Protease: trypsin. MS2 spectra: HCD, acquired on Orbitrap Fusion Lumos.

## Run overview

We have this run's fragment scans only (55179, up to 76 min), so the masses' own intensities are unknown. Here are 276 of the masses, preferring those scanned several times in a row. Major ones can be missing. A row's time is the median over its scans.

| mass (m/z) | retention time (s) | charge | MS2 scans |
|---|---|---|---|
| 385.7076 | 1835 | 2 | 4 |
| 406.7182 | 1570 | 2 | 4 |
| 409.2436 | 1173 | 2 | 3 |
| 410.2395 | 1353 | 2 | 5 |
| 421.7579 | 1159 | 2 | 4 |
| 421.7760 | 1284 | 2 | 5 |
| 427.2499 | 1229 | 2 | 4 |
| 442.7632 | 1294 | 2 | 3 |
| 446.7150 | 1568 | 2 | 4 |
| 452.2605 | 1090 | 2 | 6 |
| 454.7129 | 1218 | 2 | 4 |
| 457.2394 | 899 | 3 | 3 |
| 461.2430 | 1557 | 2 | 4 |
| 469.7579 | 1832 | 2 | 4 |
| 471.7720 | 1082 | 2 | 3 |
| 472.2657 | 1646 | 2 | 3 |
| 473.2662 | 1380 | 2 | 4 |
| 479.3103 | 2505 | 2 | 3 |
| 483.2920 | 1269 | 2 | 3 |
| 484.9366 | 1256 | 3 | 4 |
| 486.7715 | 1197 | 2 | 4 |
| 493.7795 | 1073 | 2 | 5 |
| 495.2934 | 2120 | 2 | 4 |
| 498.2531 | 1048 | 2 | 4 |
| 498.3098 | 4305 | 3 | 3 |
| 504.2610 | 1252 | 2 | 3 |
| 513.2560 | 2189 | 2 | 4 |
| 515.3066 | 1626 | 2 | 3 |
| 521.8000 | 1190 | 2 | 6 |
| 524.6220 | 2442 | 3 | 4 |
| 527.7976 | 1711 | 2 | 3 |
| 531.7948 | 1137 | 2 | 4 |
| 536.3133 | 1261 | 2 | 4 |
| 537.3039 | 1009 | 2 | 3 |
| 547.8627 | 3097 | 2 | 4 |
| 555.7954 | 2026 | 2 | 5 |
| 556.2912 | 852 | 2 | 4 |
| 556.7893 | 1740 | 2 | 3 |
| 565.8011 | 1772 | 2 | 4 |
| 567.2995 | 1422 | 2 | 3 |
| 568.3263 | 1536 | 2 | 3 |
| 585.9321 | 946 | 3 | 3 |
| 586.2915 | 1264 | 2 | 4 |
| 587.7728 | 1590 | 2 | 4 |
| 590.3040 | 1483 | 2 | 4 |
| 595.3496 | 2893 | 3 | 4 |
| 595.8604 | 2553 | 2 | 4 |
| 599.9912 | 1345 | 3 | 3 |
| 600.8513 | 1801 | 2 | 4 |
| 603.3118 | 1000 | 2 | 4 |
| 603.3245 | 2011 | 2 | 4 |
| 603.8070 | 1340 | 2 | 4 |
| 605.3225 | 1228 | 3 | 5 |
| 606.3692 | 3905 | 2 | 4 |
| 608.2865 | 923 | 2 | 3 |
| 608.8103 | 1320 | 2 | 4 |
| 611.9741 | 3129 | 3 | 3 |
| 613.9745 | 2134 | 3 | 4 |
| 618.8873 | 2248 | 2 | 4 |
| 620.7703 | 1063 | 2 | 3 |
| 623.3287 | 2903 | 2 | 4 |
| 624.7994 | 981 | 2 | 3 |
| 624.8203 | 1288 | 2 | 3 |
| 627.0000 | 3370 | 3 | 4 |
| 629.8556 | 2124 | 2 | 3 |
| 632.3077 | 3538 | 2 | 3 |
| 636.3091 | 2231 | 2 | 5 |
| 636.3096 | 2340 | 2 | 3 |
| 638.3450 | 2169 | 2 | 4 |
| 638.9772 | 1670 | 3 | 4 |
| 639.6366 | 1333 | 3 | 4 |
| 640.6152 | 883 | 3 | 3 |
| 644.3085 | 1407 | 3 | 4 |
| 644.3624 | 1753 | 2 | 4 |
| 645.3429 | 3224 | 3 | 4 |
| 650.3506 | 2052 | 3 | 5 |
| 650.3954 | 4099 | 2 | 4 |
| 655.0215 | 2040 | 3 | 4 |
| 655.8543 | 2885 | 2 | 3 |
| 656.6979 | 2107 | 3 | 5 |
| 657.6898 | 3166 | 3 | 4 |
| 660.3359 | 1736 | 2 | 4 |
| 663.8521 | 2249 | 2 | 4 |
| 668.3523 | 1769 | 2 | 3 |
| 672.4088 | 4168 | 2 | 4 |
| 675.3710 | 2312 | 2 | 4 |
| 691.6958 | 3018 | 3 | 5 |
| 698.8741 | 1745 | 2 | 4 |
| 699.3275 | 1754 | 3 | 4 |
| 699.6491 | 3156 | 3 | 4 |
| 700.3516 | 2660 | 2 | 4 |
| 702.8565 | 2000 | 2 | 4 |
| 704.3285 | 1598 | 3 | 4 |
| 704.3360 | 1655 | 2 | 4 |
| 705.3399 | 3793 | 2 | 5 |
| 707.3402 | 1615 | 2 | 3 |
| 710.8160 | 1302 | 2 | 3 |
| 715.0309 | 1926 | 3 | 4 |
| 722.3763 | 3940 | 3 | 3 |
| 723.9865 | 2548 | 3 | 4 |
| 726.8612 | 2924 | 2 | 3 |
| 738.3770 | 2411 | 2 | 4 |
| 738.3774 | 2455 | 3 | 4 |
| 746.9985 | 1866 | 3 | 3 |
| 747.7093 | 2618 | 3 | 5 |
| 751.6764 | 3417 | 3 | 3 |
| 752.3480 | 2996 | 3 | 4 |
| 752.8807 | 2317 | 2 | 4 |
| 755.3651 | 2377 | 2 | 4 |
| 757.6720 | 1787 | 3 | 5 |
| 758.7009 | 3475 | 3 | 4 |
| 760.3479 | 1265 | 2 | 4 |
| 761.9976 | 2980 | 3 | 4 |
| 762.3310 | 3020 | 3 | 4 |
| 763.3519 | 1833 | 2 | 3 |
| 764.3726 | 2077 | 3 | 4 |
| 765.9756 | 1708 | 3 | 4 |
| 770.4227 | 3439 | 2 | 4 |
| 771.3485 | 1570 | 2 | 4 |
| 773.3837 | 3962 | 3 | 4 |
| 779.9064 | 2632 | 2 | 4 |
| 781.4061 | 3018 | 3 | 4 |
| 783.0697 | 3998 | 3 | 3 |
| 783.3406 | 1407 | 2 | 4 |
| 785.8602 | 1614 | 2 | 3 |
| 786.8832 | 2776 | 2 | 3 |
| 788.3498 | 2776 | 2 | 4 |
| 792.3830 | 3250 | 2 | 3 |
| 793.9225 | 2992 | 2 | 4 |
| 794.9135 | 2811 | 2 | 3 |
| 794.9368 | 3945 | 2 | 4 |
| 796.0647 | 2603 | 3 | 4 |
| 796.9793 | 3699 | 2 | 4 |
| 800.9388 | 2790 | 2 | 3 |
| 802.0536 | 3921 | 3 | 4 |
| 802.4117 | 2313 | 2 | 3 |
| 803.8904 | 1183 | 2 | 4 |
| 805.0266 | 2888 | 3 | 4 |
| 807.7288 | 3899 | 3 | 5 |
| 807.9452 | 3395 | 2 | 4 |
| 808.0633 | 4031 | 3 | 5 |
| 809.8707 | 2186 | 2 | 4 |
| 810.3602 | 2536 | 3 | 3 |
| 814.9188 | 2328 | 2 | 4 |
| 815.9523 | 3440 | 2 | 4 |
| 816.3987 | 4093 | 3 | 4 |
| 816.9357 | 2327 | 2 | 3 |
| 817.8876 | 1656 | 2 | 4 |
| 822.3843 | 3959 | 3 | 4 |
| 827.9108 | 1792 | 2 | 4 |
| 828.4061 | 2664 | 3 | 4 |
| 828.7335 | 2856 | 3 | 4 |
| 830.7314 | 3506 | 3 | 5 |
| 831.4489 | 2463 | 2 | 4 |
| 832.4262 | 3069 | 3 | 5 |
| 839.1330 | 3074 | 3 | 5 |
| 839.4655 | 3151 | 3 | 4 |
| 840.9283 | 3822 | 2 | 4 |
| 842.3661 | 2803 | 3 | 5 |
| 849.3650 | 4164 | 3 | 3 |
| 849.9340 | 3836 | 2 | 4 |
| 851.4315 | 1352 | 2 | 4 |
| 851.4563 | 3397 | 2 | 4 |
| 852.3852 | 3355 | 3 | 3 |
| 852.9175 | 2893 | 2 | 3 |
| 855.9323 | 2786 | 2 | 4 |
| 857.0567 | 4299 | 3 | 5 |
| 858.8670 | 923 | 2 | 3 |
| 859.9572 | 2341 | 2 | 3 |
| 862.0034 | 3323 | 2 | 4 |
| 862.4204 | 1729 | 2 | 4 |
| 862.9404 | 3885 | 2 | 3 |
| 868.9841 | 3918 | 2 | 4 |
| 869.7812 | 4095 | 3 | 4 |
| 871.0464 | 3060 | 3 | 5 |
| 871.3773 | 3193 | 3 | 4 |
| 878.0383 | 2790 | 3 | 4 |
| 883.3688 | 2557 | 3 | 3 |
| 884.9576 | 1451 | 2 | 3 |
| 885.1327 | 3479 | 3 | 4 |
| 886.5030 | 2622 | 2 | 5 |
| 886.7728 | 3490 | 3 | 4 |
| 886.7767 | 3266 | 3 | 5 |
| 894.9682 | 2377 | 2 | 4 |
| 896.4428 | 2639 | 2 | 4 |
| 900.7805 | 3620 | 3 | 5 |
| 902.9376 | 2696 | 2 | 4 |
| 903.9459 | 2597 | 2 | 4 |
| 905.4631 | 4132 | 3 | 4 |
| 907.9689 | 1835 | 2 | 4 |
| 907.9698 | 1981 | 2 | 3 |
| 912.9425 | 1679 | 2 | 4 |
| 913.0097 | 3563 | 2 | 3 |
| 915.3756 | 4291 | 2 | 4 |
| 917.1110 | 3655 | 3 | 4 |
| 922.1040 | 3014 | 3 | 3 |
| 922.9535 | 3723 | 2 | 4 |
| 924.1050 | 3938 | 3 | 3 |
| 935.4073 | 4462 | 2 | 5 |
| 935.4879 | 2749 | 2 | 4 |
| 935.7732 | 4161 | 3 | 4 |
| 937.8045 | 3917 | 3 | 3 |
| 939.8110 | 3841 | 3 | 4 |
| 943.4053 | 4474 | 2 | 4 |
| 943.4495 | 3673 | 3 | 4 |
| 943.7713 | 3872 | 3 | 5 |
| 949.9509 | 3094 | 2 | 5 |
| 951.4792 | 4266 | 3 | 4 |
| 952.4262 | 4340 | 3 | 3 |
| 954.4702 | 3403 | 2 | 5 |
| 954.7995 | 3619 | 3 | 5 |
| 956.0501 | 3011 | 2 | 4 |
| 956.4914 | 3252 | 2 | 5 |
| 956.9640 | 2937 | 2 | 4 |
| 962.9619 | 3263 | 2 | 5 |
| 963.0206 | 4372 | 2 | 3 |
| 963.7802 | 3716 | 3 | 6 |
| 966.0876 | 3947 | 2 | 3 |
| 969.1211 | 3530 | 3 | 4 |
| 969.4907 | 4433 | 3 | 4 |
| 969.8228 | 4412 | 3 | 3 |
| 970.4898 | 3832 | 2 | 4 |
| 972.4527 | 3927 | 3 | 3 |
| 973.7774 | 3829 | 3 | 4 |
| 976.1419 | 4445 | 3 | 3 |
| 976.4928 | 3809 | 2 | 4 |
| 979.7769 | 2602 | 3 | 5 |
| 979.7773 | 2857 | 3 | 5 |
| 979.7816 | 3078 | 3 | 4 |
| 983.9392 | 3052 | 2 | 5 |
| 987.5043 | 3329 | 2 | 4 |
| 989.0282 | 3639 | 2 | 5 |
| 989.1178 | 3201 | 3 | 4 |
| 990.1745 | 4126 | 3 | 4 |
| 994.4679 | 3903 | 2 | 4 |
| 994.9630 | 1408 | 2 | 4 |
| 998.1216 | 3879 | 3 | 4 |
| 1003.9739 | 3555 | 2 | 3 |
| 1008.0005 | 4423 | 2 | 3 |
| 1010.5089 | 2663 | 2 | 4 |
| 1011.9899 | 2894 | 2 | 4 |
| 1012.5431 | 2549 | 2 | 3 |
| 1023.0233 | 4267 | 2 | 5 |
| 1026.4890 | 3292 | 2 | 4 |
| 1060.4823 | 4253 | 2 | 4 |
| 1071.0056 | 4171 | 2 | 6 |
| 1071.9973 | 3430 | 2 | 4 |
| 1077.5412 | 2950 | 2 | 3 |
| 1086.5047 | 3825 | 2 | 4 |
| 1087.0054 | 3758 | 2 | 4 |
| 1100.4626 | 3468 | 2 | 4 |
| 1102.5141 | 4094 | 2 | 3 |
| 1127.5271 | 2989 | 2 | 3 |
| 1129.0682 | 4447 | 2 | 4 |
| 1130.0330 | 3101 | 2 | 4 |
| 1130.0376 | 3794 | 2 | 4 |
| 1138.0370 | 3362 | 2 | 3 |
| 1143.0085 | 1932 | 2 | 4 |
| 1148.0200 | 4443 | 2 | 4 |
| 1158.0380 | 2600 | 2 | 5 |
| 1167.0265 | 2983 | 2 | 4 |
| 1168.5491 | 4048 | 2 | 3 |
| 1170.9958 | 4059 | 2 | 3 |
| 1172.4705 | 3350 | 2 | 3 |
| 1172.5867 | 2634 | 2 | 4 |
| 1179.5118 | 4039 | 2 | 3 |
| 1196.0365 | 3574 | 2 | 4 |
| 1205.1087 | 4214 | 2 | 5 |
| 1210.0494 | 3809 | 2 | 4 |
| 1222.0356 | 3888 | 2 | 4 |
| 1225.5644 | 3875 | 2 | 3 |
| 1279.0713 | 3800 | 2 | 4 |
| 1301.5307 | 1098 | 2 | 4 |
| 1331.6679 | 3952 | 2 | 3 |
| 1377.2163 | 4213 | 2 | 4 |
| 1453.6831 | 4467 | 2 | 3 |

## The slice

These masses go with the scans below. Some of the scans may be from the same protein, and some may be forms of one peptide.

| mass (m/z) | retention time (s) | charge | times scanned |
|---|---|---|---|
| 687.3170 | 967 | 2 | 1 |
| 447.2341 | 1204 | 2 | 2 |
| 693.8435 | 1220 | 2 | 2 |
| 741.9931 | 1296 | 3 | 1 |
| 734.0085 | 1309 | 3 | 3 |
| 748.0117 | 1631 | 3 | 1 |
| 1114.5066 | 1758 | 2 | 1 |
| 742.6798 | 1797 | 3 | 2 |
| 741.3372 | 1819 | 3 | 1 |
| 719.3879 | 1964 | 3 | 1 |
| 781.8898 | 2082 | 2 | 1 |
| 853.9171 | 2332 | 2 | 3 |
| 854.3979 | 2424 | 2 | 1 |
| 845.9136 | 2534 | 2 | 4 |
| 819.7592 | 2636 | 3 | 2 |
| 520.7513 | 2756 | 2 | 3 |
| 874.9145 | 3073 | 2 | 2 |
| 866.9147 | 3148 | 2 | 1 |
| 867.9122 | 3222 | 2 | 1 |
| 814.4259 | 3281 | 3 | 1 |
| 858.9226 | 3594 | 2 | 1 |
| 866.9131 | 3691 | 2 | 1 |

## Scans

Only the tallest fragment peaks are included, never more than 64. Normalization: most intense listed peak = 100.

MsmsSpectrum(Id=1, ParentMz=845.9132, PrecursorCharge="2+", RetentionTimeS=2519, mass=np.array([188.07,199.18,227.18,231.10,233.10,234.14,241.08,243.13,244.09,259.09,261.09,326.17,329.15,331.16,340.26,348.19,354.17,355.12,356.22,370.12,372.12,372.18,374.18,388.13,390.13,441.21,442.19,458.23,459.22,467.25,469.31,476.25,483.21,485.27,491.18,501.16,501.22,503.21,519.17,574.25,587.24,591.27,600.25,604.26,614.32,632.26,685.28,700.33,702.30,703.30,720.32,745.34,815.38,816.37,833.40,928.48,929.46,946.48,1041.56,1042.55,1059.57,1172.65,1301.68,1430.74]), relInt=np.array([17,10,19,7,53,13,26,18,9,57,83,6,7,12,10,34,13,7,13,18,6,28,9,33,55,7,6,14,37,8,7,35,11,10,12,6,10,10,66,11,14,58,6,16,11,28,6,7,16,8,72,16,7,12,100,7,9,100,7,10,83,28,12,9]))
Annotated peaks: {"y2 +SK": 234.14, "y3 +N": 348.19, "y4 +Q": 476.25, "y5 +D": 591.27, "y6 +E": 720.32, "y7 +L": 833.40, "y8 +L": 946.48, "y9 +L": 1059.57, "y10 +I": 1172.65, "y11 +E": 1301.68, "y12 +E": 1430.74, "b2 +ME": 261.09, "b3 +E": 390.13, "b4 +E": 519.17, "b5 +I": 632.26, "b6 +L": 745.34, "y3-NH3": 331.16, "y4-H2O": 458.23, "y4-NH3": 459.22, "y5-NH3": 574.25, "y6-H2O": 702.30, "y7-H2O": 815.38, "y7-NH3": 816.37, "y8-NH3": 929.46, "y9-H2O": 1041.56, "y9-NH3": 1042.55, "b3-H2O": 372.12, "b4-H2O": 501.16, "a2": 233.10, "a4": 491.18, "a5": 604.26, "int. IL-CO": 199.18, "int. IL": 227.18, "int. EE-CO": 231.10, "int. EE-H2O": 241.08, "int. EI": 243.13, "int. DQ": 244.09, "int. EE": 259.09, "int. ILL": 340.26, "int. EEI-H2O": 354.17, "int. EIL": 356.22, "int. EEE-H2O": 370.12, "int. EEI": 372.18, "int. EEE": 388.13, "int. EEEI": 501.22}
Hits:
1. MEEEILLLEDQNSK: 99%

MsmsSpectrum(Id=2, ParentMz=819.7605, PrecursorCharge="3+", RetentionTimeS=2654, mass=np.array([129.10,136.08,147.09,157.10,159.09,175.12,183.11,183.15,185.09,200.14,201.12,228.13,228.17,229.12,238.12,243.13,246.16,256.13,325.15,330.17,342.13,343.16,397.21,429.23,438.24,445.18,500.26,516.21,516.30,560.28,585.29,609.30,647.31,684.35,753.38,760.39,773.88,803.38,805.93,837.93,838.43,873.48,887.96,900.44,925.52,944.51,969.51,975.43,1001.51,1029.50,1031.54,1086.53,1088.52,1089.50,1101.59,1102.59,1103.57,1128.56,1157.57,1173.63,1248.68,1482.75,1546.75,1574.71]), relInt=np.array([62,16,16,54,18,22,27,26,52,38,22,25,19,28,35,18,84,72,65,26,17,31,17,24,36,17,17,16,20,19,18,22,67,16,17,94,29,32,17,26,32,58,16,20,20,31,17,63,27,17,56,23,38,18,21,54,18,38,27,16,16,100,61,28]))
Annotated peaks: {"y1 +R": 175.12, "y2 +A": 246.16, "y5 +QAD": 560.28, "y6 +S": 647.31, "y7 +L": 760.39, "y8 +I": 873.48, "y9 +A": 944.51, "y10 +S": 1031.54, "y11 +A": 1102.59, "y12 +A": 1173.63, "y15 +PM[Oxidation]E": 1546.75, "y15++": 773.88, "y16++ +K": 837.93, "y19++ +EVV": 1001.51, "y21++ +SI": 1101.59, "b2 +SP": 185.09, "b3 +A": 256.13, "b4 +S": 343.16, "b6 +IE": 585.29, "b7 +V": 684.35, "y15-CH4SO": 1482.75, "b3-H2O": 238.12, "b4-H2O": 325.15, "b5-H2O": 438.24, "a2": 157.10, "a3": 228.13, "int. SI-H2O": 183.11, "int. SI": 201.12, "int. VK": 228.17, "int. EV": 229.12, "int. IE": 243.13, "int. SIE": 330.17, "int. SIEV": 429.23, "int. PM[Oxidation]EA": 445.18, "int. PM[Oxidation]EAA": 516.21, "y16++ isotope": 838.43}
Hits:
1. SPASIEVVKPM[Oxidation]EAASAILSQADAR: 99%
Probably co-isolated: QVLGQM[Oxidation]VIDEELLGDGHSYSPR (3+, m/z 820.40): y5 609.30, y9 975.43, y10 1088.52, y14 1574.71

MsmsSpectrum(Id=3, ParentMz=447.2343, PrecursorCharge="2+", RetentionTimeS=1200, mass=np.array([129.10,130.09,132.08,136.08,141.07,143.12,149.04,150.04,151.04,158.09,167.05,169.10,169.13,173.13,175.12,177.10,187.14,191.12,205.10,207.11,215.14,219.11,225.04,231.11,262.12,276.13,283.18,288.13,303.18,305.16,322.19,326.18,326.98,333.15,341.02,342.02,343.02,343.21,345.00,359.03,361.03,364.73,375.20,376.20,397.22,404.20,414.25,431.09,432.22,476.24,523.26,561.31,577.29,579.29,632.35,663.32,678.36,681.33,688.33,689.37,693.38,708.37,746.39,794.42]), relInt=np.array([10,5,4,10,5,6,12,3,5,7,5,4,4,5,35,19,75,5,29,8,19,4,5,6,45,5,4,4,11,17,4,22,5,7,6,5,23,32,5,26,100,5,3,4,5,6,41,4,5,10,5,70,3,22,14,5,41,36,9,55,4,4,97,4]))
Annotated peaks: {"y1 +R": 175.12, "y3 +PA": 343.21, "y4 +A": 414.25, "y5 +F": 561.31, "y6 +A": 632.35, "y7 +G": 689.37, "y8 +G": 746.39, "b2 +FG": 205.10, "b3 +G": 262.12, "b4 +A": 333.15, "y1-NH3": 158.09, "y3-NH3": 326.18, "y4-NH3": 397.22, "a2": 177.10, "a4": 305.16, "int. AP": 169.10, "int. AF-CO": 191.12, "int. AF": 219.11, "int. GAF": 276.13}
Hits:
1. FGGAFAPAR: 99%

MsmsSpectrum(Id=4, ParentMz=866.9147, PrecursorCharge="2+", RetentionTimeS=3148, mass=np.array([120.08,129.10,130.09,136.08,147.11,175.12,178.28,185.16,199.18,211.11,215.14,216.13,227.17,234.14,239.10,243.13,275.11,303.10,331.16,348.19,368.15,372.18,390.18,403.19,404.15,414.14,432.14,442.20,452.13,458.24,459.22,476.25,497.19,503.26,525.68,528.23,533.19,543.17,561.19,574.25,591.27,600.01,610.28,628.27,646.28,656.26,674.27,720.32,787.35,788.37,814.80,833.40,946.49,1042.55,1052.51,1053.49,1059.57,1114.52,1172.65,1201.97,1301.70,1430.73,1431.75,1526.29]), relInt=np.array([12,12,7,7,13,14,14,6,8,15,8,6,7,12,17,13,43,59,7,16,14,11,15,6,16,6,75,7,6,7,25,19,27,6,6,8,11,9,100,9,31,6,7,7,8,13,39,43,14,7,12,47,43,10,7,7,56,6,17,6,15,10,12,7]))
Relative to scan 1, the neutral mass is about 42.00 Da heavier. Shared peaks include that scan's y5, y6, y7, y8, y9, y10, y11 and y12. Moved by the same mass: that scan's b2 to 303.10, b3 to 432.14, b4 to 561.19, b5 to 674.27, b6 to 787.35.
Annotated peaks: {"y1 +K": 147.11, "y2 +S": 234.14, "y3 +N": 348.19, "y4 +Q": 476.25, "y5 +D": 591.27, "y6 +E": 720.32, "y7 +L": 833.40, "y8 +L": 946.49, "y9 +L": 1059.57, "y10 +I": 1172.65, "y11 +E": 1301.70, "y12 +E": 1430.73, "b2 +[Delta:H(2)C(2)]-M[Oxidation]E": 303.10, "b3 +E": 432.14, "b4 +E": 561.19, "b5 +I": 674.27, "b6 +L": 787.35, "y1-H2O": 129.10, "y1-NH3": 130.09, "y3-NH3": 331.16, "y4-H2O": 458.24, "y4-NH3": 459.22, "y5-NH3": 574.25, "y9-NH3": 1042.55, "b2-CH4SO": 239.10, "b3-CH4SO": 368.15, "b3-H2O": 414.14, "b4-CH4SO": 497.19, "b4-H2O": 543.17, "b5-H2O": 656.26, "a2": 275.11, "a3": 404.15, "a4": 533.19, "a5": 646.28, "int. IL-CO": 199.18, "int. EI-CO": 215.14, "int. IL": 227.17, "int. EI": 243.13, "int. EEI": 372.18}
Hits:
1. [Delta:H(2)C(2)]-M[Oxidation]EEEILLLEDQNSK: 80%

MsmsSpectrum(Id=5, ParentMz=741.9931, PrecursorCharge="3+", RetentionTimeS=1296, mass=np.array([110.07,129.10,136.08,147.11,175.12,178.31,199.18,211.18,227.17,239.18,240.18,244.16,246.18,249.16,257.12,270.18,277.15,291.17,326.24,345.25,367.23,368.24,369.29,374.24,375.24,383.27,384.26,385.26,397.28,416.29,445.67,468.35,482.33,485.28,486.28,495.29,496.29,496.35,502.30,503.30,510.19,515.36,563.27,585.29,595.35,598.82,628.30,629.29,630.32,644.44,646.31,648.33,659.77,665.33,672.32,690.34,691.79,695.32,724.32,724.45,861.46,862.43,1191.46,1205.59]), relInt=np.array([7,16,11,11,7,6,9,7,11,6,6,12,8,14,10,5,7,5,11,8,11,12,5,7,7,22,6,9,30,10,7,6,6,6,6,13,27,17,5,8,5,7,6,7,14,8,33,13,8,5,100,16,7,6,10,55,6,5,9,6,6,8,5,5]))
Annotated peaks: {"y1 +K": 147.11, "y3 +SG": 291.17, "y6 +NSA": 563.27, "y12": 1205.59, "b7++": 445.67, "b8++ +E": 510.19, "b11++ +LAD": 659.77, "y1-H2O": 129.10, "y7-H2O": 646.31, "Imm-H": 110.07}
Hits:
1. HAEQERDELADEITNSASGK with an aluminium ion in place of three protons (+23.958 Da); the site is not settled: 40%

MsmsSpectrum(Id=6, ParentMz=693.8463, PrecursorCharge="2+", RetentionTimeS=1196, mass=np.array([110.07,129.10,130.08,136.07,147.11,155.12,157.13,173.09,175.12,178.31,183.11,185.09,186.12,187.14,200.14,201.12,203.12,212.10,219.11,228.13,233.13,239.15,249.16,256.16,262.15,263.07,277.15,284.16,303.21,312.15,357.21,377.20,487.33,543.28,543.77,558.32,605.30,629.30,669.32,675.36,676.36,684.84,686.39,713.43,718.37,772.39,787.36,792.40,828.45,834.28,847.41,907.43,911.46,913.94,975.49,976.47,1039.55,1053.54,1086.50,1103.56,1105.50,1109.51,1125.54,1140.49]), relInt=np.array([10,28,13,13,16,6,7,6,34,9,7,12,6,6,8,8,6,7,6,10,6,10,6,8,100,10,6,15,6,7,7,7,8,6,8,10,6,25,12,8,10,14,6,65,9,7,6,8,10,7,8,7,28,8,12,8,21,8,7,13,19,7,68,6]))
Annotated peaks: {"y1 +R": 175.12, "y2 +S": 262.15, "y6": 718.37, "y7 +E": 847.41, "y8 +E": 976.47, "y9 +E": 1105.50, "b5": 669.32, "b7 +IE": 911.46, "b9 +VD": 1125.54, "parent-H2O++": 684.84}
Hits:
1. [Delta:H(2)C(2)]-VREEEIEVDSR: 65%

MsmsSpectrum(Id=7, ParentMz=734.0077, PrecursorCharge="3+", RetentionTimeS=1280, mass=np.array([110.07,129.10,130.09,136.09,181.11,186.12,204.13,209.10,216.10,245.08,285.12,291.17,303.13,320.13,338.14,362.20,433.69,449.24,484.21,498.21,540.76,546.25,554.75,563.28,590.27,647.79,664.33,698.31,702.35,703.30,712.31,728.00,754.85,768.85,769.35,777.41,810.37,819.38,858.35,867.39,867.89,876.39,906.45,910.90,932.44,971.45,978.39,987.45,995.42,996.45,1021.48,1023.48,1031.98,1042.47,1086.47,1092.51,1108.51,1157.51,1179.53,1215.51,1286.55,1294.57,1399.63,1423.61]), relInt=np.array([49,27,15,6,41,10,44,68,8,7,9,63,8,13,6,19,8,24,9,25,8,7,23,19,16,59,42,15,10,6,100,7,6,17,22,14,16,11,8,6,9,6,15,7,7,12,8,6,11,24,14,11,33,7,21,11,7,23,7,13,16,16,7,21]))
Annotated peaks: {"y2 +GK": 204.13, "y3 +S": 291.17, "y4 +A": 362.20, "y5 +S": 449.24, "y6 +N": 563.28, "y7 +T": 664.33, "y8 +I": 777.41, "y9 +E": 906.45, "y10 +D": 1021.48, "y11 +A": 1092.51, "y18++": 996.45, "y19++ +A": 1031.98, "b2 +HA": 209.10, "b3 +E": 338.14, "b7++": 433.69, "b8 +E": 995.42, "b8++": 498.21, "b9 +L": 1108.51, "b9++": 554.75, "b10 +A": 1179.53, "b10++": 590.27, "b11 +D": 1294.57, "b11++": 647.79, "b12 +E": 1423.61, "b12++": 712.31, "b13++ +I": 768.85, "b14++ +T": 819.38, "b15++ +N": 876.39, "y1-H2O": 129.10, "y1-NH3": 130.09, "y2-H2O": 186.12, "y6-NH3": 546.25, "y18-H2O++": 987.45, "y19-NH3++": 1023.48, "b3-H2O": 320.13, "b8-NH3": 978.39, "b12-H2O++": 703.30, "b14-H2O++": 810.37, "b15-H2O++": 867.39, "b16-H2O++": 910.90, "a2": 181.11, "parent-H2O+++": 728.00, "int. TN": 216.10, "int. DE": 245.08, "int. TNS-H2O": 285.12, "int. TNS": 303.13, "Imm-H": 110.07, "b13++ isotope": 769.35, "b15-H2O++ isotope": 867.89}
Hits:
1. HAEQERDELADEITNSASGK: 99%

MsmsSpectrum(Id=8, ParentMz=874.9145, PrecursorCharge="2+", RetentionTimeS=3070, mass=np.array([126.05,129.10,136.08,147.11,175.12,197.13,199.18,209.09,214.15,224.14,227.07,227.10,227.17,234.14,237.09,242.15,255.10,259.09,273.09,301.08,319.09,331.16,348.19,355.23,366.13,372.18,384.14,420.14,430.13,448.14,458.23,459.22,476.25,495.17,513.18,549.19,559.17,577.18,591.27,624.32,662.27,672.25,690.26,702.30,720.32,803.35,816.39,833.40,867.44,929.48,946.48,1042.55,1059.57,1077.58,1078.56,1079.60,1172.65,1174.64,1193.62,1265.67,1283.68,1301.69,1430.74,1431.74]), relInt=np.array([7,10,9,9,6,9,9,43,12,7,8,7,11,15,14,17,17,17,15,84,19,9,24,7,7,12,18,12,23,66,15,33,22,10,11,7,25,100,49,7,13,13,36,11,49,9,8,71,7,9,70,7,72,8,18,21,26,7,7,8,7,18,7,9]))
Relative to scan 1, this peptide measures about 58.00 Da heavier. Shared peaks include that scan's y5, y6, y7, y8, y9, y10, y11 and y12. Shifted by that mass: scan 1's b2 to 319.09, b3 to 448.14, b4 to 577.18, b5 to 690.26, b6 to 803.35.
Annotated peaks: {"y1 +K": 147.11, "y2 +S": 234.14, "y3 +N": 348.19, "y4 +Q": 476.25, "y5 +D": 591.27, "y6 +E": 720.32, "y7 +L": 833.40, "y8 +L": 946.48, "y9 +L": 1059.57, "y10 +I": 1172.65, "y11 +E": 1301.69, "y12 +E": 1430.74, "b2 +[Acetyl]-M[Oxidation]E": 319.09, "b3 +E": 448.14, "b4 +E": 577.18, "b5 +I": 690.26, "b6 +L": 803.35, "y1-H2O": 129.10, "y3-NH3": 331.16, "y4-H2O": 458.23, "y4-NH3": 459.22, "y6-H2O": 702.30, "y11-H2O": 1283.68, "b2-CH4SO": 255.10, "b2-H2O": 301.08, "b3-CH4SO": 384.14, "b3-H2O": 430.13, "b4-CH4SO": 513.18, "b4-H2O": 559.17, "b5-H2O": 672.25, "a3": 420.14, "a4": 549.19, "a5": 662.27, "int. IL-CO": 199.18, "int. IL": 227.17, "int. EE": 259.09, "int. EEI": 372.18, "y12 isotope": 1431.74}
Hits:
1. [Acetyl]-M[Oxidation]EEEILLLEDQNSK: 50%

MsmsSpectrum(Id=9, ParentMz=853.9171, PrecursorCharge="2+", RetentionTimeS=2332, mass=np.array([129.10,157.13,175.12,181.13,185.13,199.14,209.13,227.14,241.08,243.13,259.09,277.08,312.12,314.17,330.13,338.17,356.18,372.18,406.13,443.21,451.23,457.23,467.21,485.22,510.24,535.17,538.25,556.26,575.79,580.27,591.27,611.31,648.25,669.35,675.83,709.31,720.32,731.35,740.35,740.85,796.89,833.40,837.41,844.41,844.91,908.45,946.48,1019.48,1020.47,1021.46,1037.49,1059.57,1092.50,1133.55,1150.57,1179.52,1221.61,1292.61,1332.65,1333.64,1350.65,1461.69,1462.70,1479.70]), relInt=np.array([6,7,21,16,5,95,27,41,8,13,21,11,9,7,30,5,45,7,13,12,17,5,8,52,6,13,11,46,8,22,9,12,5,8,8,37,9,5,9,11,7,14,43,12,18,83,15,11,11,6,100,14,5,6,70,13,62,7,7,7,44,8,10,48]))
Compared with scan 1, this peptide measures about 16.01 Da heavier. Shared peaks include scan 1's y5, y6, y7, y8 and y9. Shifted by that mass: scan 1's b4 to 535.17, b5 to 648.25.
Annotated peaks: {"y5": 591.27, "y6 +E": 720.32, "y7 +L": 833.40, "y8 +L": 946.48, "y9 +L": 1059.57, "b2 +M[Oxidation]E": 277.08, "b3 +E": 406.13, "b4 +E": 535.17, "b5 +I": 648.25, "y1-H2O": 129.10, "parent-H2O++": 844.91}
Hits:
1. M[Oxidation]EEEILLLEDQNSK: 90%

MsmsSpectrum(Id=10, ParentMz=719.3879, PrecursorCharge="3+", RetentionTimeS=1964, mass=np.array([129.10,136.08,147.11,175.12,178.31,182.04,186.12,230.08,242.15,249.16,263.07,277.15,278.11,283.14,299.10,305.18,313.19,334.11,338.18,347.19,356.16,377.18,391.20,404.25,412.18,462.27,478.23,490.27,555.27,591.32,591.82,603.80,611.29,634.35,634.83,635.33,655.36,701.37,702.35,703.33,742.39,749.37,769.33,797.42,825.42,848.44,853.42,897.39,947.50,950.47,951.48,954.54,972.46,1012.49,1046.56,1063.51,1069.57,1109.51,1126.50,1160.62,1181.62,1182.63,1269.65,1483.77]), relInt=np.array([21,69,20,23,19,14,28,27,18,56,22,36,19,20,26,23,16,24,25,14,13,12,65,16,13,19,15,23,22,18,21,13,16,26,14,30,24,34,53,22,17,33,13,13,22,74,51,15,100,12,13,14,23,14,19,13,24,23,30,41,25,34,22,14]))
Annotated peaks: {"y1 +R": 175.12, "y10": 1181.62, "y10++": 591.32, "y11++ +S": 634.83, "b2 +ND": 230.08, "y14-NH3++": 797.42, "b3-H2O": 299.10, "b4-H2O": 412.18, "y10++ isotope": 591.82, "y11++ isotope": 635.33, "y10 isotope": 1182.63}
Hits:
1. NDSLLQTLSPDSEHVTLKR picked at isotope +3: 65%

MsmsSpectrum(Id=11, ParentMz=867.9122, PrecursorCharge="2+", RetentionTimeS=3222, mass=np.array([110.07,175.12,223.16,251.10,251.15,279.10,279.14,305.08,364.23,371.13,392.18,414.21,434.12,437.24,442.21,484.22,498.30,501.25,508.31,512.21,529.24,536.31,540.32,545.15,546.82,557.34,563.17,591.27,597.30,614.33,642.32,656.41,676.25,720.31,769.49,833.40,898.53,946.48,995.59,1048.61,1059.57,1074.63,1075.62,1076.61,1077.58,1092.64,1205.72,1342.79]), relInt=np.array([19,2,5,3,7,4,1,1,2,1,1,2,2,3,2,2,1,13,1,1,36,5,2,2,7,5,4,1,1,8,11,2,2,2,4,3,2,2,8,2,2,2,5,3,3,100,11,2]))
Annotated peaks: {"y5": 591.27, "y6 +E": 720.31, "y7 +L": 833.40, "y8 +L": 946.48, "y9 +L": 1059.57, "b2 +[Formyl]-M[Oxidation]E": 305.08, "b3 +E": 434.12, "b4 +E": 563.17, "b5 +I": 676.25, "b4-H2O": 545.15}
Hits:
1. [Formyl]-M[Oxidation]EEEILLLEDQNSK: 40%

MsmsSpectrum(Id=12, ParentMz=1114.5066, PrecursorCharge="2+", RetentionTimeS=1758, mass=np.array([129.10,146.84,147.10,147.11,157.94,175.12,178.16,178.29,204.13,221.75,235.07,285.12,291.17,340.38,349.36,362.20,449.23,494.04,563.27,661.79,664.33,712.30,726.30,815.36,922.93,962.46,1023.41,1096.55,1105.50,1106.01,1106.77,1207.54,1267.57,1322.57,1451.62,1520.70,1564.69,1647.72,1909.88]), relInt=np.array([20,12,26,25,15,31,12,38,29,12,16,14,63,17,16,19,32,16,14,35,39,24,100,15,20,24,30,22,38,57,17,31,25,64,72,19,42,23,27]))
Annotated peaks: {"y2 +GK": 204.13, "y3 +S": 291.17, "y4 +A": 362.20, "y5 +S": 449.23, "y6 +N": 563.27, "y7 +T": 664.33, "b8": 1023.41, "b10 +LA": 1207.54, "b11 +D": 1322.57, "b11++": 661.79, "b12 +E": 1451.62, "b12++": 726.30, "b13 +I": 1564.69, "y1-H2O": 129.10, "y17-H2O++": 922.93, "b14-H2O": 1647.72, "parent-H2O++": 1105.50}
Hits:
1. [Formyl]-HAEQERDELADEITNSASGK: 45%

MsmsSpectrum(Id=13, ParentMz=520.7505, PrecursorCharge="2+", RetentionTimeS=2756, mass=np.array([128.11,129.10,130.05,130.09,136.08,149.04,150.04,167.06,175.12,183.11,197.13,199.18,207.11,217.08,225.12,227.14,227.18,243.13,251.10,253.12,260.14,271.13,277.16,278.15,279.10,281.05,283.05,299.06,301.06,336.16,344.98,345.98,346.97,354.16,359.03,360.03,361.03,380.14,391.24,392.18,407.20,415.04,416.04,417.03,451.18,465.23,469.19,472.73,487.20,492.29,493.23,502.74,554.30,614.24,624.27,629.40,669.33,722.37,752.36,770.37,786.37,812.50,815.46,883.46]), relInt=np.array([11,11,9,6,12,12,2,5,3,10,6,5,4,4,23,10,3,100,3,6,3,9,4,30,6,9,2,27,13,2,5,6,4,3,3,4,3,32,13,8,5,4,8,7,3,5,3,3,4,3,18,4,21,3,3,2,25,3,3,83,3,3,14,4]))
Annotated peaks: {"y2 +MK": 278.15, "y3 +L": 391.24, "y4 +Y": 554.30, "y5 +D": 669.33, "y6 +T": 770.37, "y7 +L": 883.46, "b2 +[Formyl]-EL": 271.13, "b4 +TD": 487.20, "y1-H2O": 129.10, "y1-NH3": 130.09, "y2-H2O": 260.14, "y6-H2O": 752.36, "b2-H2O": 253.12, "b3-H2O": 354.16, "b4-H2O": 469.19, "a1": 130.05, "a2": 243.13, "int. TD": 217.08, "int. DY-CO": 251.10, "int. YL": 277.16, "int. DY": 279.10, "int. TDY": 380.14, "int. DYL": 392.18, "int. LTDY": 493.23, "Imm-Y": 136.08}
Hits:
1. [Formyl]-ELTDYLMK: 85%

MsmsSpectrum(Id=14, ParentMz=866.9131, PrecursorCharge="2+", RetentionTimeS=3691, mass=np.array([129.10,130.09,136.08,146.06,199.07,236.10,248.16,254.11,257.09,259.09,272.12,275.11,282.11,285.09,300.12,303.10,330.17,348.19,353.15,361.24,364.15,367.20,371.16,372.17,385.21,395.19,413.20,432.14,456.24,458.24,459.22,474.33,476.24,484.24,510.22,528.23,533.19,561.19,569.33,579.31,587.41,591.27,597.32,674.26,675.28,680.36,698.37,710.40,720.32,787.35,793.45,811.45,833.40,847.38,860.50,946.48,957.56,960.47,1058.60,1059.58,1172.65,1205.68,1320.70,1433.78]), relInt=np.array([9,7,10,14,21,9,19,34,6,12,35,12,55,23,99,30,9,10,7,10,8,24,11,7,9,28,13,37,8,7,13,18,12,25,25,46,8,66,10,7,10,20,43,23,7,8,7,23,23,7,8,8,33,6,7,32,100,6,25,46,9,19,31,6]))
Compared with scan 9, this peptide measures about 25.99 Da heavier. Shared peaks include that scan's y5, y6, y7, y8 and y9.
Annotated peaks: {"y3 +NSK": 348.19, "y4 +Q": 476.24, "y5 +D": 591.27, "y6 +E": 720.32, "y7 +L": 833.40, "y8 +L": 946.48, "y9 +L": 1059.58, "y10 +I": 1172.65, "b2 +[Delta:H(2)C(2)]-M[Oxidation]E": 303.10, "b3 +E": 432.14, "b4 +E": 561.19, "b5 +I": 674.26, "b6 +L": 787.35, "y1-H2O": 129.10, "y1-NH3": 130.09, "y4-H2O": 458.24, "y4-NH3": 459.22, "b2-H2O": 285.09, "a1": 146.06, "a2": 275.11, "a4": 533.19, "int. EEI": 372.17}
Hits:
1. [Delta:H(2)C(2)]-M[Oxidation]EEEILLLEDQNSK: 90%

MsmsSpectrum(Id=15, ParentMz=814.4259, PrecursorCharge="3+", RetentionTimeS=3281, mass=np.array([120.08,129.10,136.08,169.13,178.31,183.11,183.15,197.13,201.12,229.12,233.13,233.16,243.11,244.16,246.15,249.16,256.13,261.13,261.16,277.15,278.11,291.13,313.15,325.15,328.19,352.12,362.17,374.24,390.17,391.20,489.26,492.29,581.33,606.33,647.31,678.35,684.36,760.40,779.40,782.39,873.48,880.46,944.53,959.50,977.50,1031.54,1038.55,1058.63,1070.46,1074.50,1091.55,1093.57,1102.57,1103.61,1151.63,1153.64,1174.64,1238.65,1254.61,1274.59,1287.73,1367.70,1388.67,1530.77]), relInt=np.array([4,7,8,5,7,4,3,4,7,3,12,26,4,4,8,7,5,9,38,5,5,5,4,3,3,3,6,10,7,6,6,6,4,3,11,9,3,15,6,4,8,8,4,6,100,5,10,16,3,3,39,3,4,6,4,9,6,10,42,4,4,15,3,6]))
Against scan 2, this peptide measures about 16.00 Da lighter. Recurring here: scan 2's b3, b7, y2, y6, y7, y8, y10 and y11. Moved by the same mass, divided by the ion's charge: scan 2's y15 to 1530.77, y21++ to 1093.57.
Annotated peaks: {"y2 +AR": 246.15, "y6": 647.31, "y7 +L": 760.40, "y8 +I": 873.48, "y9 +A": 944.53, "y10 +S": 1031.54, "y11 +A": 1102.57, "y15": 1530.77, "y21++": 1093.57, "b3 +SPA": 256.13, "b7": 684.36, "b4-H2O": 325.15}
Hits:
1. SPASIEVVKPMEAASAILSQADAR: 90%
Probably co-isolated: LFIYNPTTGEFLGR (2+, m/z 814.43): b2 261.16, b3 374.24, y4 492.29, y6 678.35, y7 779.40, y8 880.46, y9 977.50, y10 1091.55, y11 1254.61, y12 1367.70

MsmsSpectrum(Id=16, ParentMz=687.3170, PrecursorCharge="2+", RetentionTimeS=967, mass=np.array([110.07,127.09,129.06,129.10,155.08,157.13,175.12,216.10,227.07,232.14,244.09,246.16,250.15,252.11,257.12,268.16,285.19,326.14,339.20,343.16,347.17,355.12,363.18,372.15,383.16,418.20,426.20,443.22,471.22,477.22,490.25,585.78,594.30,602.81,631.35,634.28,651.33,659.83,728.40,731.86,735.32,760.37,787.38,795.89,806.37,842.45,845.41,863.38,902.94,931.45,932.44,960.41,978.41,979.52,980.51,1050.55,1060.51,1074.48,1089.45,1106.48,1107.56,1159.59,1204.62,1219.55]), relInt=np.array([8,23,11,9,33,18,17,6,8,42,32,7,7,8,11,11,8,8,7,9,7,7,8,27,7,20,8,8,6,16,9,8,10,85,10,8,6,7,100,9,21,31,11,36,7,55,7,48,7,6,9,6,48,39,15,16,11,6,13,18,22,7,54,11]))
Annotated peaks: {"y1 +R": 175.12, "y2 +G": 232.14, "y3 +N[Deamidated]": 347.17, "y4 +A": 418.20, "y6 +TD": 634.28, "y7 +T": 735.32, "y8 +A": 806.37, "y9 +G": 863.38, "y10 +D": 978.41, "y11 +Q": 1106.48, "y12 +L": 1219.55, "b2 +GP": 155.08, "b3 +L": 268.16, "y10-H2O": 960.41, "y11-NH3": 1089.45, "b3-H2O": 250.15, "a2": 127.09, "int. DGA": 244.09, "int. PLQ": 339.20, "int. QDGA": 372.15}
Hits:
1. GPLQDGATTDAN[Deamidated]GR: 99%

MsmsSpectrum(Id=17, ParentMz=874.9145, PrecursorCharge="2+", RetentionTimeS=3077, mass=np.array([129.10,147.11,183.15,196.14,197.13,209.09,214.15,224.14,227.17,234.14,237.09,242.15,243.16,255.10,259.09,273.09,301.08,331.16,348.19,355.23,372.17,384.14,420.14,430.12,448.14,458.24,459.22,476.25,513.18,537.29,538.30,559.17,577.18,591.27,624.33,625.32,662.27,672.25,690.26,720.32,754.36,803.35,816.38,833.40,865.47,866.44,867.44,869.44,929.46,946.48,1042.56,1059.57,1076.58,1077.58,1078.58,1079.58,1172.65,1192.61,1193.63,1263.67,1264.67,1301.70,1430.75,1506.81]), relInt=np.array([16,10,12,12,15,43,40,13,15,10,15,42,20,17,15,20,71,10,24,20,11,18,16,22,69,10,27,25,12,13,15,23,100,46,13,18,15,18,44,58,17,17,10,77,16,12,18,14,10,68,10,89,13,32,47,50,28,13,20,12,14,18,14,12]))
Annotated peaks: {"y1 +K": 147.11, "y2 +S": 234.14, "y3 +N": 348.19, "y4 +Q": 476.25, "y5 +D": 591.27, "y6 +E": 720.32, "y7 +L": 833.40, "y8 +L": 946.48, "y9 +L": 1059.57, "y10 +I": 1172.65, "y11 +E": 1301.70, "y12 +E": 1430.75, "b3 +[Acetyl]-M[Oxidation]EE": 448.14, "b4 +E": 577.18, "b5 +I": 690.26, "b6 +L": 803.35, "y1-H2O": 129.10, "y3-NH3": 331.16, "y4-H2O": 458.24, "y4-NH3": 459.22, "y7-NH3": 816.38, "y8-NH3": 929.46, "y9-NH3": 1042.56, "b2-CH4SO": 255.10, "b2-H2O": 301.08, "b3-CH4SO": 384.14, "b3-H2O": 430.12, "b4-CH4SO": 513.18, "b4-H2O": 559.17, "b5-H2O": 672.25, "a3": 420.14, "a5": 662.27, "int. IL": 227.17, "int. EE": 259.09, "int. EEI": 372.17}
Hits:
1. [Acetyl]-M[Oxidation]EEEILLLEDQNSK: 45%

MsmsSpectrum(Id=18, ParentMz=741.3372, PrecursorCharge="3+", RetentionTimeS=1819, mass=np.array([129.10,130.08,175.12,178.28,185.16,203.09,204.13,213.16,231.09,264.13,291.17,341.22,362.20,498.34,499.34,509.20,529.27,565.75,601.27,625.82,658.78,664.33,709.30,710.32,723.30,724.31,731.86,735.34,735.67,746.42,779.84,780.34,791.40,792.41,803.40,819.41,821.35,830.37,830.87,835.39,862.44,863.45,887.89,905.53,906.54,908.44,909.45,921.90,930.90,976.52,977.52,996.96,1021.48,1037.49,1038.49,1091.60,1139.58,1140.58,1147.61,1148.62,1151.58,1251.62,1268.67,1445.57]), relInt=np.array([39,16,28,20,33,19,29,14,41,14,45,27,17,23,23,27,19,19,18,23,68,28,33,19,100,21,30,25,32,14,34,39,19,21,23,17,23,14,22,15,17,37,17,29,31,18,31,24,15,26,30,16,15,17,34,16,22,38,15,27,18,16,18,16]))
Against scan 7, the neutral mass is about 21.99 Da heavier. Recurring here: that scan's y2, y3, y4, y7 and y10. Moved by the same mass, divided by the ion's charge: that scan's b8++ to 509.20, b9++ to 565.75, b10++ to 601.27, b11++ to 658.78, b12 to 1445.57.
Annotated peaks: {"y2 +GK": 204.13, "y3 +S": 291.17, "y4 +A": 362.20, "y7 +TNS": 664.33, "y10 +DEI": 1021.48, "y15++": 803.40, "b8++": 509.20, "b9++ +L": 565.75, "b10++ +A": 601.27, "b11++ +D": 658.78, "b12 +E": 1445.57, "b12++": 723.30, "b13++ +I": 779.84, "b14++ +T": 830.37, "b16++ +NS": 930.90, "y1-H2O": 129.10, "y1-NH3": 130.08, "b14-H2O++": 821.35, "b16-H2O++": 921.90, "parent-H2O+++": 735.34, "parent-NH3+++": 735.67, "b13++ isotope": 780.34, "b14++ isotope": 830.87}
Hits:
1. HAEQERDELADEITNSASGK, carrying a sodium ion in place of a proton (+21.982 Da) at an undetermined site: 90%

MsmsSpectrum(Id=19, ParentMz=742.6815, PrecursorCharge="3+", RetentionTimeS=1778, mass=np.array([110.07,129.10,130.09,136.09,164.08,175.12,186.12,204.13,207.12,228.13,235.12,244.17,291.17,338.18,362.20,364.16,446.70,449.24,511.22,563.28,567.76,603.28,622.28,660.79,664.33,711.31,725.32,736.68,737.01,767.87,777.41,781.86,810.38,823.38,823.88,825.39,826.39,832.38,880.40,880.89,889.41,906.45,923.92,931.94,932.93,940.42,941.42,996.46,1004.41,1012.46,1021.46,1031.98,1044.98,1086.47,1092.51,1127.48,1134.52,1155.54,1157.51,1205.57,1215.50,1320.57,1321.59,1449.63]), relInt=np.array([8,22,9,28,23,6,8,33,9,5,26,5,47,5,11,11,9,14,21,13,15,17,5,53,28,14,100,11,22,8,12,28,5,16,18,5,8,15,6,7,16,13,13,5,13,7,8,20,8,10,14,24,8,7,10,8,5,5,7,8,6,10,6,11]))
Against scan 7, the neutral mass is about 26.02 Da heavier. Shared peaks include that scan's y5, y6, y7, y8, y9, y11, y18++ and y19++. Moved by the same mass, divided by the ion's charge: scan 7's b2 to 235.12, b3 to 364.16, b7++ to 446.70, b8++ to 511.22, b9 to 1134.52.
Annotated peaks: {"y2 +GK": 204.13, "y3 +S": 291.17, "y4 +A": 362.20, "y5 +S": 449.24, "y6 +N": 563.28, "y7 +T": 664.33, "y8 +I": 777.41, "y9 +E": 906.45, "y11 +AD": 1092.51, "y17++": 931.94, "y18++ +E": 996.46, "y19++ +A": 1031.98, "b1 +[Delta:H(2)C(2)]-H": 164.08, "b2 +A": 235.12, "b3 +E": 364.16, "b7++": 446.70, "b8++ +E": 511.22, "b9 +L": 1134.52, "b9++": 567.76, "b10++ +A": 603.28, "b11 +D": 1320.57, "b11++": 660.79, "b12 +E": 1449.63, "b12++": 725.32, "b13++ +I": 781.86, "b14++ +T": 832.38, "b15++ +N": 889.41, "y1-H2O": 129.10, "y1-NH3": 130.09, "y2-H2O": 186.12, "b8-NH3": 1004.41, "b14-H2O++": 823.38, "b15-H2O++": 880.40, "b15-NH3++": 880.89, "b16-H2O++": 923.92, "a1": 136.09, "a2": 207.12, "parent-H2O+++": 736.68, "parent-NH3+++": 737.01, "Imm-H": 110.07, "b14-H2O++ isotope": 823.88}
Hits:
1. [Delta:H(2)C(2)]-HAEQERDELADEITNSASGK: 80%

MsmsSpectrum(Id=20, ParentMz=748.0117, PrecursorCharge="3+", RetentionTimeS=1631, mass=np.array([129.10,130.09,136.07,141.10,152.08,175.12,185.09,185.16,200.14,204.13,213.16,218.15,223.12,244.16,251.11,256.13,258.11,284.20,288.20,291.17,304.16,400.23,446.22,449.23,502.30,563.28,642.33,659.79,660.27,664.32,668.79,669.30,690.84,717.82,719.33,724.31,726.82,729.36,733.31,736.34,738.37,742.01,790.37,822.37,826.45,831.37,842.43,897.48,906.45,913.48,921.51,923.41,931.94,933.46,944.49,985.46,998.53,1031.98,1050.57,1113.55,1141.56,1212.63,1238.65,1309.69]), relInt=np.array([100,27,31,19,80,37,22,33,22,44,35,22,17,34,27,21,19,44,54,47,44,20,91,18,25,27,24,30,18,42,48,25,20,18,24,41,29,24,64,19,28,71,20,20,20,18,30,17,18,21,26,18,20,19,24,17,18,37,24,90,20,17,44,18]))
Compared with scan 7, this peptide measures about 42.01 Da heavier. Shared peaks include scan 7's y2, y3, y5, y6, y7, y9 and y19++. Moved by the same mass, divided by the ion's charge: scan 7's b2 to 251.11, b11++ to 668.79, b12++ to 733.31.
Annotated peaks: {"y2 +GK": 204.13, "y3 +S": 291.17, "y5 +SA": 449.23, "y6 +N": 563.28, "y7 +T": 664.32, "y9 +EI": 906.45, "y17++": 931.94, "y19++ +AE": 1031.98, "b2 +[Acetyl]-HA": 251.11, "b11++": 668.79, "b12++ +E": 733.31, "y1-H2O": 129.10, "y1-NH3": 130.09, "y17-NH3++": 923.41, "b11-H2O++": 659.79, "b11-NH3++": 660.27, "b12-H2O++": 724.31, "b14-H2O++": 831.37, "a1": 152.08, "a2": 223.12, "parent-H2O+++": 742.01}
Hits:
1. [Acetyl]-HAEQERDELADEITNSASGK: 80%

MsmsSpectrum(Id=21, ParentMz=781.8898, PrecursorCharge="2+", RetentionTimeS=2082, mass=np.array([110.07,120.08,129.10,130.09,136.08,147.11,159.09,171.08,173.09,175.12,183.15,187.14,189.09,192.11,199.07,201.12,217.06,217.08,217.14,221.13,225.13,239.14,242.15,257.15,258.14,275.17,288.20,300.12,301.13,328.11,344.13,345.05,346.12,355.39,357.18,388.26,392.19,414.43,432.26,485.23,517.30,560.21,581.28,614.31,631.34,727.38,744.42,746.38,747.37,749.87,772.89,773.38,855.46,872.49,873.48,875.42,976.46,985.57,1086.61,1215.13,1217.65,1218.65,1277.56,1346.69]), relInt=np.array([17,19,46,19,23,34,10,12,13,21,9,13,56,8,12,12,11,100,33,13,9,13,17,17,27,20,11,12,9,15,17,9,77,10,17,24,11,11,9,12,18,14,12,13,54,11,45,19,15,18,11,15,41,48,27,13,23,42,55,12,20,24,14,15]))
Annotated peaks: {"y1 +K": 147.11, "y2 +Q": 275.17, "y3 +L": 388.26, "y4 +E": 517.30, "y5 +N": 631.34, "y6 +I": 744.42, "y7 +Q": 872.49, "y8 +L": 985.57, "y9 +T": 1086.61, "y10 +M": 1217.65, "y11 +E": 1346.69, "b2 +SE": 217.08, "b3 +E": 346.12, "y1-H2O": 129.10, "y1-NH3": 130.09, "y2-NH3": 258.14, "y5-NH3": 614.31, "y7-NH3": 855.46, "b2-H2O": 199.07, "b3-H2O": 328.11, "b5-H2O": 560.21, "a2": 189.09, "parent-H2O++": 772.89, "parent-NH3++": 773.38, "int. LQ": 242.15, "int. INE": 357.18, "int. QINE": 485.23, "y10 isotope": 1218.65}
Hits:
1. SEEMTLQINELQK: 99%

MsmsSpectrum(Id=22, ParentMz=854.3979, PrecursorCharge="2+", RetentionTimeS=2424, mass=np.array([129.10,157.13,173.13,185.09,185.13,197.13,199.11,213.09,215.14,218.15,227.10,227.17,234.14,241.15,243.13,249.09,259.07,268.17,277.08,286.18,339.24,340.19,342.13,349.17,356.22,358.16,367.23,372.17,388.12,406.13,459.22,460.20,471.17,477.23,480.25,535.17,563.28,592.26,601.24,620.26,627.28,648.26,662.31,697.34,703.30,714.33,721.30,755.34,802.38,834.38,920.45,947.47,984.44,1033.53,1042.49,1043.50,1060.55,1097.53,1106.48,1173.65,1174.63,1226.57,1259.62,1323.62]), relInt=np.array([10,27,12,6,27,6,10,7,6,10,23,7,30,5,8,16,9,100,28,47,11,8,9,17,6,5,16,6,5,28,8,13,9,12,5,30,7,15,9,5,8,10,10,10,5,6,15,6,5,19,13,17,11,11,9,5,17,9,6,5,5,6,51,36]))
Against scan 9, this peptide measures about 0.96 Da heavier. Recurring here: scan 9's b2, b3, b4 and b5. Moved by the same mass: that scan's y8 to 947.47, y9 to 1060.55.
Annotated peaks: {"y2 +SK": 234.14, "y3 +N[Deamidated]": 349.17, "y4 +Q": 477.23, "y5 +D": 592.26, "y6 +E": 721.30, "y7 +L": 834.38, "y8 +L": 947.47, "y9 +L": 1060.55, "b2 +M[Oxidation]E": 277.08, "b3 +E": 406.13, "b4 +E": 535.17, "b5 +I": 648.26, "y1-H2O": 129.10, "y4-H2O": 459.22, "y4-NH3": 460.20, "b2-CH4SO": 213.09, "b2-H2O": 259.07, "b3-CH4SO": 342.13, "b4-CH4SO": 471.17, "b6-CH4SO": 697.34, "a2": 249.09, "a5": 620.26, "int. EIL": 356.22, "int. EEI": 372.17}
Hits:
1. M[Oxidation]EEEILLLEDQN[Deamidated]SK: 99%

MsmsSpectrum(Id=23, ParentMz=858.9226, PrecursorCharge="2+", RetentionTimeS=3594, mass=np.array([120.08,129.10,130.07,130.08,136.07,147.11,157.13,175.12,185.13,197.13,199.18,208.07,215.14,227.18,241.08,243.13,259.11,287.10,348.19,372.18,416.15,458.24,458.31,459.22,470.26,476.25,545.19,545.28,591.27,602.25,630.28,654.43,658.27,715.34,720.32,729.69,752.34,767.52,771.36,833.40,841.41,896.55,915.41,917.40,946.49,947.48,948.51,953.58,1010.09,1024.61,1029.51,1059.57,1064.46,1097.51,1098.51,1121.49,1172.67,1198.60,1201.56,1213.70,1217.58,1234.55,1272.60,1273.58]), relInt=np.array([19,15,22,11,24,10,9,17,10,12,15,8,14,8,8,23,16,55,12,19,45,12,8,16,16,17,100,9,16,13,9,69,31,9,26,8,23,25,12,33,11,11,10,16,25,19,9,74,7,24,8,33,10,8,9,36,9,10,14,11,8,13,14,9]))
Relative to scan 14, this peptide measures about 15.98 Da lighter. Shared peaks include scan 14's y3, y4, y5, y6, y7, y8 and y9. Moved by the same mass: that scan's b5 to 658.27, b6 to 771.36.
Annotated peaks: {"y1 +K": 147.11, "y3 +NS": 348.19, "y4 +Q": 476.25, "y5 +D": 591.27, "y6 +E": 720.32, "y7 +L": 833.40, "y8 +L": 946.49, "y9 +L": 1059.57, "y10 +I": 1172.67, "b2 +[Delta:H(2)C(2)]-ME": 287.10, "b3 +E": 416.15, "b4 +E": 545.19, "b5 +I": 658.27, "b6 +L": 771.36, "y1-H2O": 129.10, "y1-NH3": 130.08, "y4-H2O": 458.24, "y4-NH3": 459.22, "a1": 130.07, "a2": 259.11, "a5": 630.28, "int. IL-CO": 199.18, "int. EI-CO": 215.14, "int. IL": 227.18, "int. EI": 243.13, "int. EEI": 372.18}
Hits:
1. [Delta:H(2)C(2)]-MEEEILLLEDQNSK: 90%

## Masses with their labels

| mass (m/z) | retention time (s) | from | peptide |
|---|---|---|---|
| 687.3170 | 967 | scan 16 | GPLQDGATTDAN[Deamidated]GR |
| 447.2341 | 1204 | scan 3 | FGGAFAPAR |
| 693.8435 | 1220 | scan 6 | [Delta:H(2)C(2)]-VREEEIEVDSR (uncertain) |
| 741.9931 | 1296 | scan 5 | HAEQERDELADEITNSASGK, carrying an aluminium ion in place of three protons (+23.958 Da) at an undetermined site (only a guess) |
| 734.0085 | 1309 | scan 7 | HAEQERDELADEITNSASGK |
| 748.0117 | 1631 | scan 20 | [Acetyl]-HAEQERDELADEITNSASGK (uncertain) |
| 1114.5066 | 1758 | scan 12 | [Formyl]-HAEQERDELADEITNSASGK (only a guess) |
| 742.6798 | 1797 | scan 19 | [Delta:H(2)C(2)]-HAEQERDELADEITNSASGK (uncertain) |
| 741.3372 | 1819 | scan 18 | HAEQERDELADEITNSASGK and a sodium ion in place of a proton (+21.982 Da), position not fixed by the fragments |
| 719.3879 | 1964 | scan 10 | NDSLLQTLSPDSEHVTLKR picked at isotope +3 (uncertain) |
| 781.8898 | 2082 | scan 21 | SEEMTLQINELQK |
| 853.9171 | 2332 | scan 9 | M[Oxidation]EEEILLLEDQNSK |
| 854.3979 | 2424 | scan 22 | M[Oxidation]EEEILLLEDQN[Deamidated]SK |
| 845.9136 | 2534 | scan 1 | MEEEILLLEDQNSK |
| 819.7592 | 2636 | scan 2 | SPASIEVVKPM[Oxidation]EAASAILSQADAR |
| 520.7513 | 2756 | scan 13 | [Formyl]-ELTDYLMK |
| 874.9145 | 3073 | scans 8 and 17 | [Acetyl]-M[Oxidation]EEEILLLEDQNSK (uncertain) |
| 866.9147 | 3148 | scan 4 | [Delta:H(2)C(2)]-M[Oxidation]EEEILLLEDQNSK (uncertain) |
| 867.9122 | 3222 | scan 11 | [Formyl]-M[Oxidation]EEEILLLEDQNSK (only a guess) |
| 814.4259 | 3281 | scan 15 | SPASIEVVKPMEAASAILSQADAR |
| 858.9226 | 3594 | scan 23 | [Delta:H(2)C(2)]-MEEEILLLEDQNSK |
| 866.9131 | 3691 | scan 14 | [Delta:H(2)C(2)]-M[Oxidation]EEEILLLEDQNSK |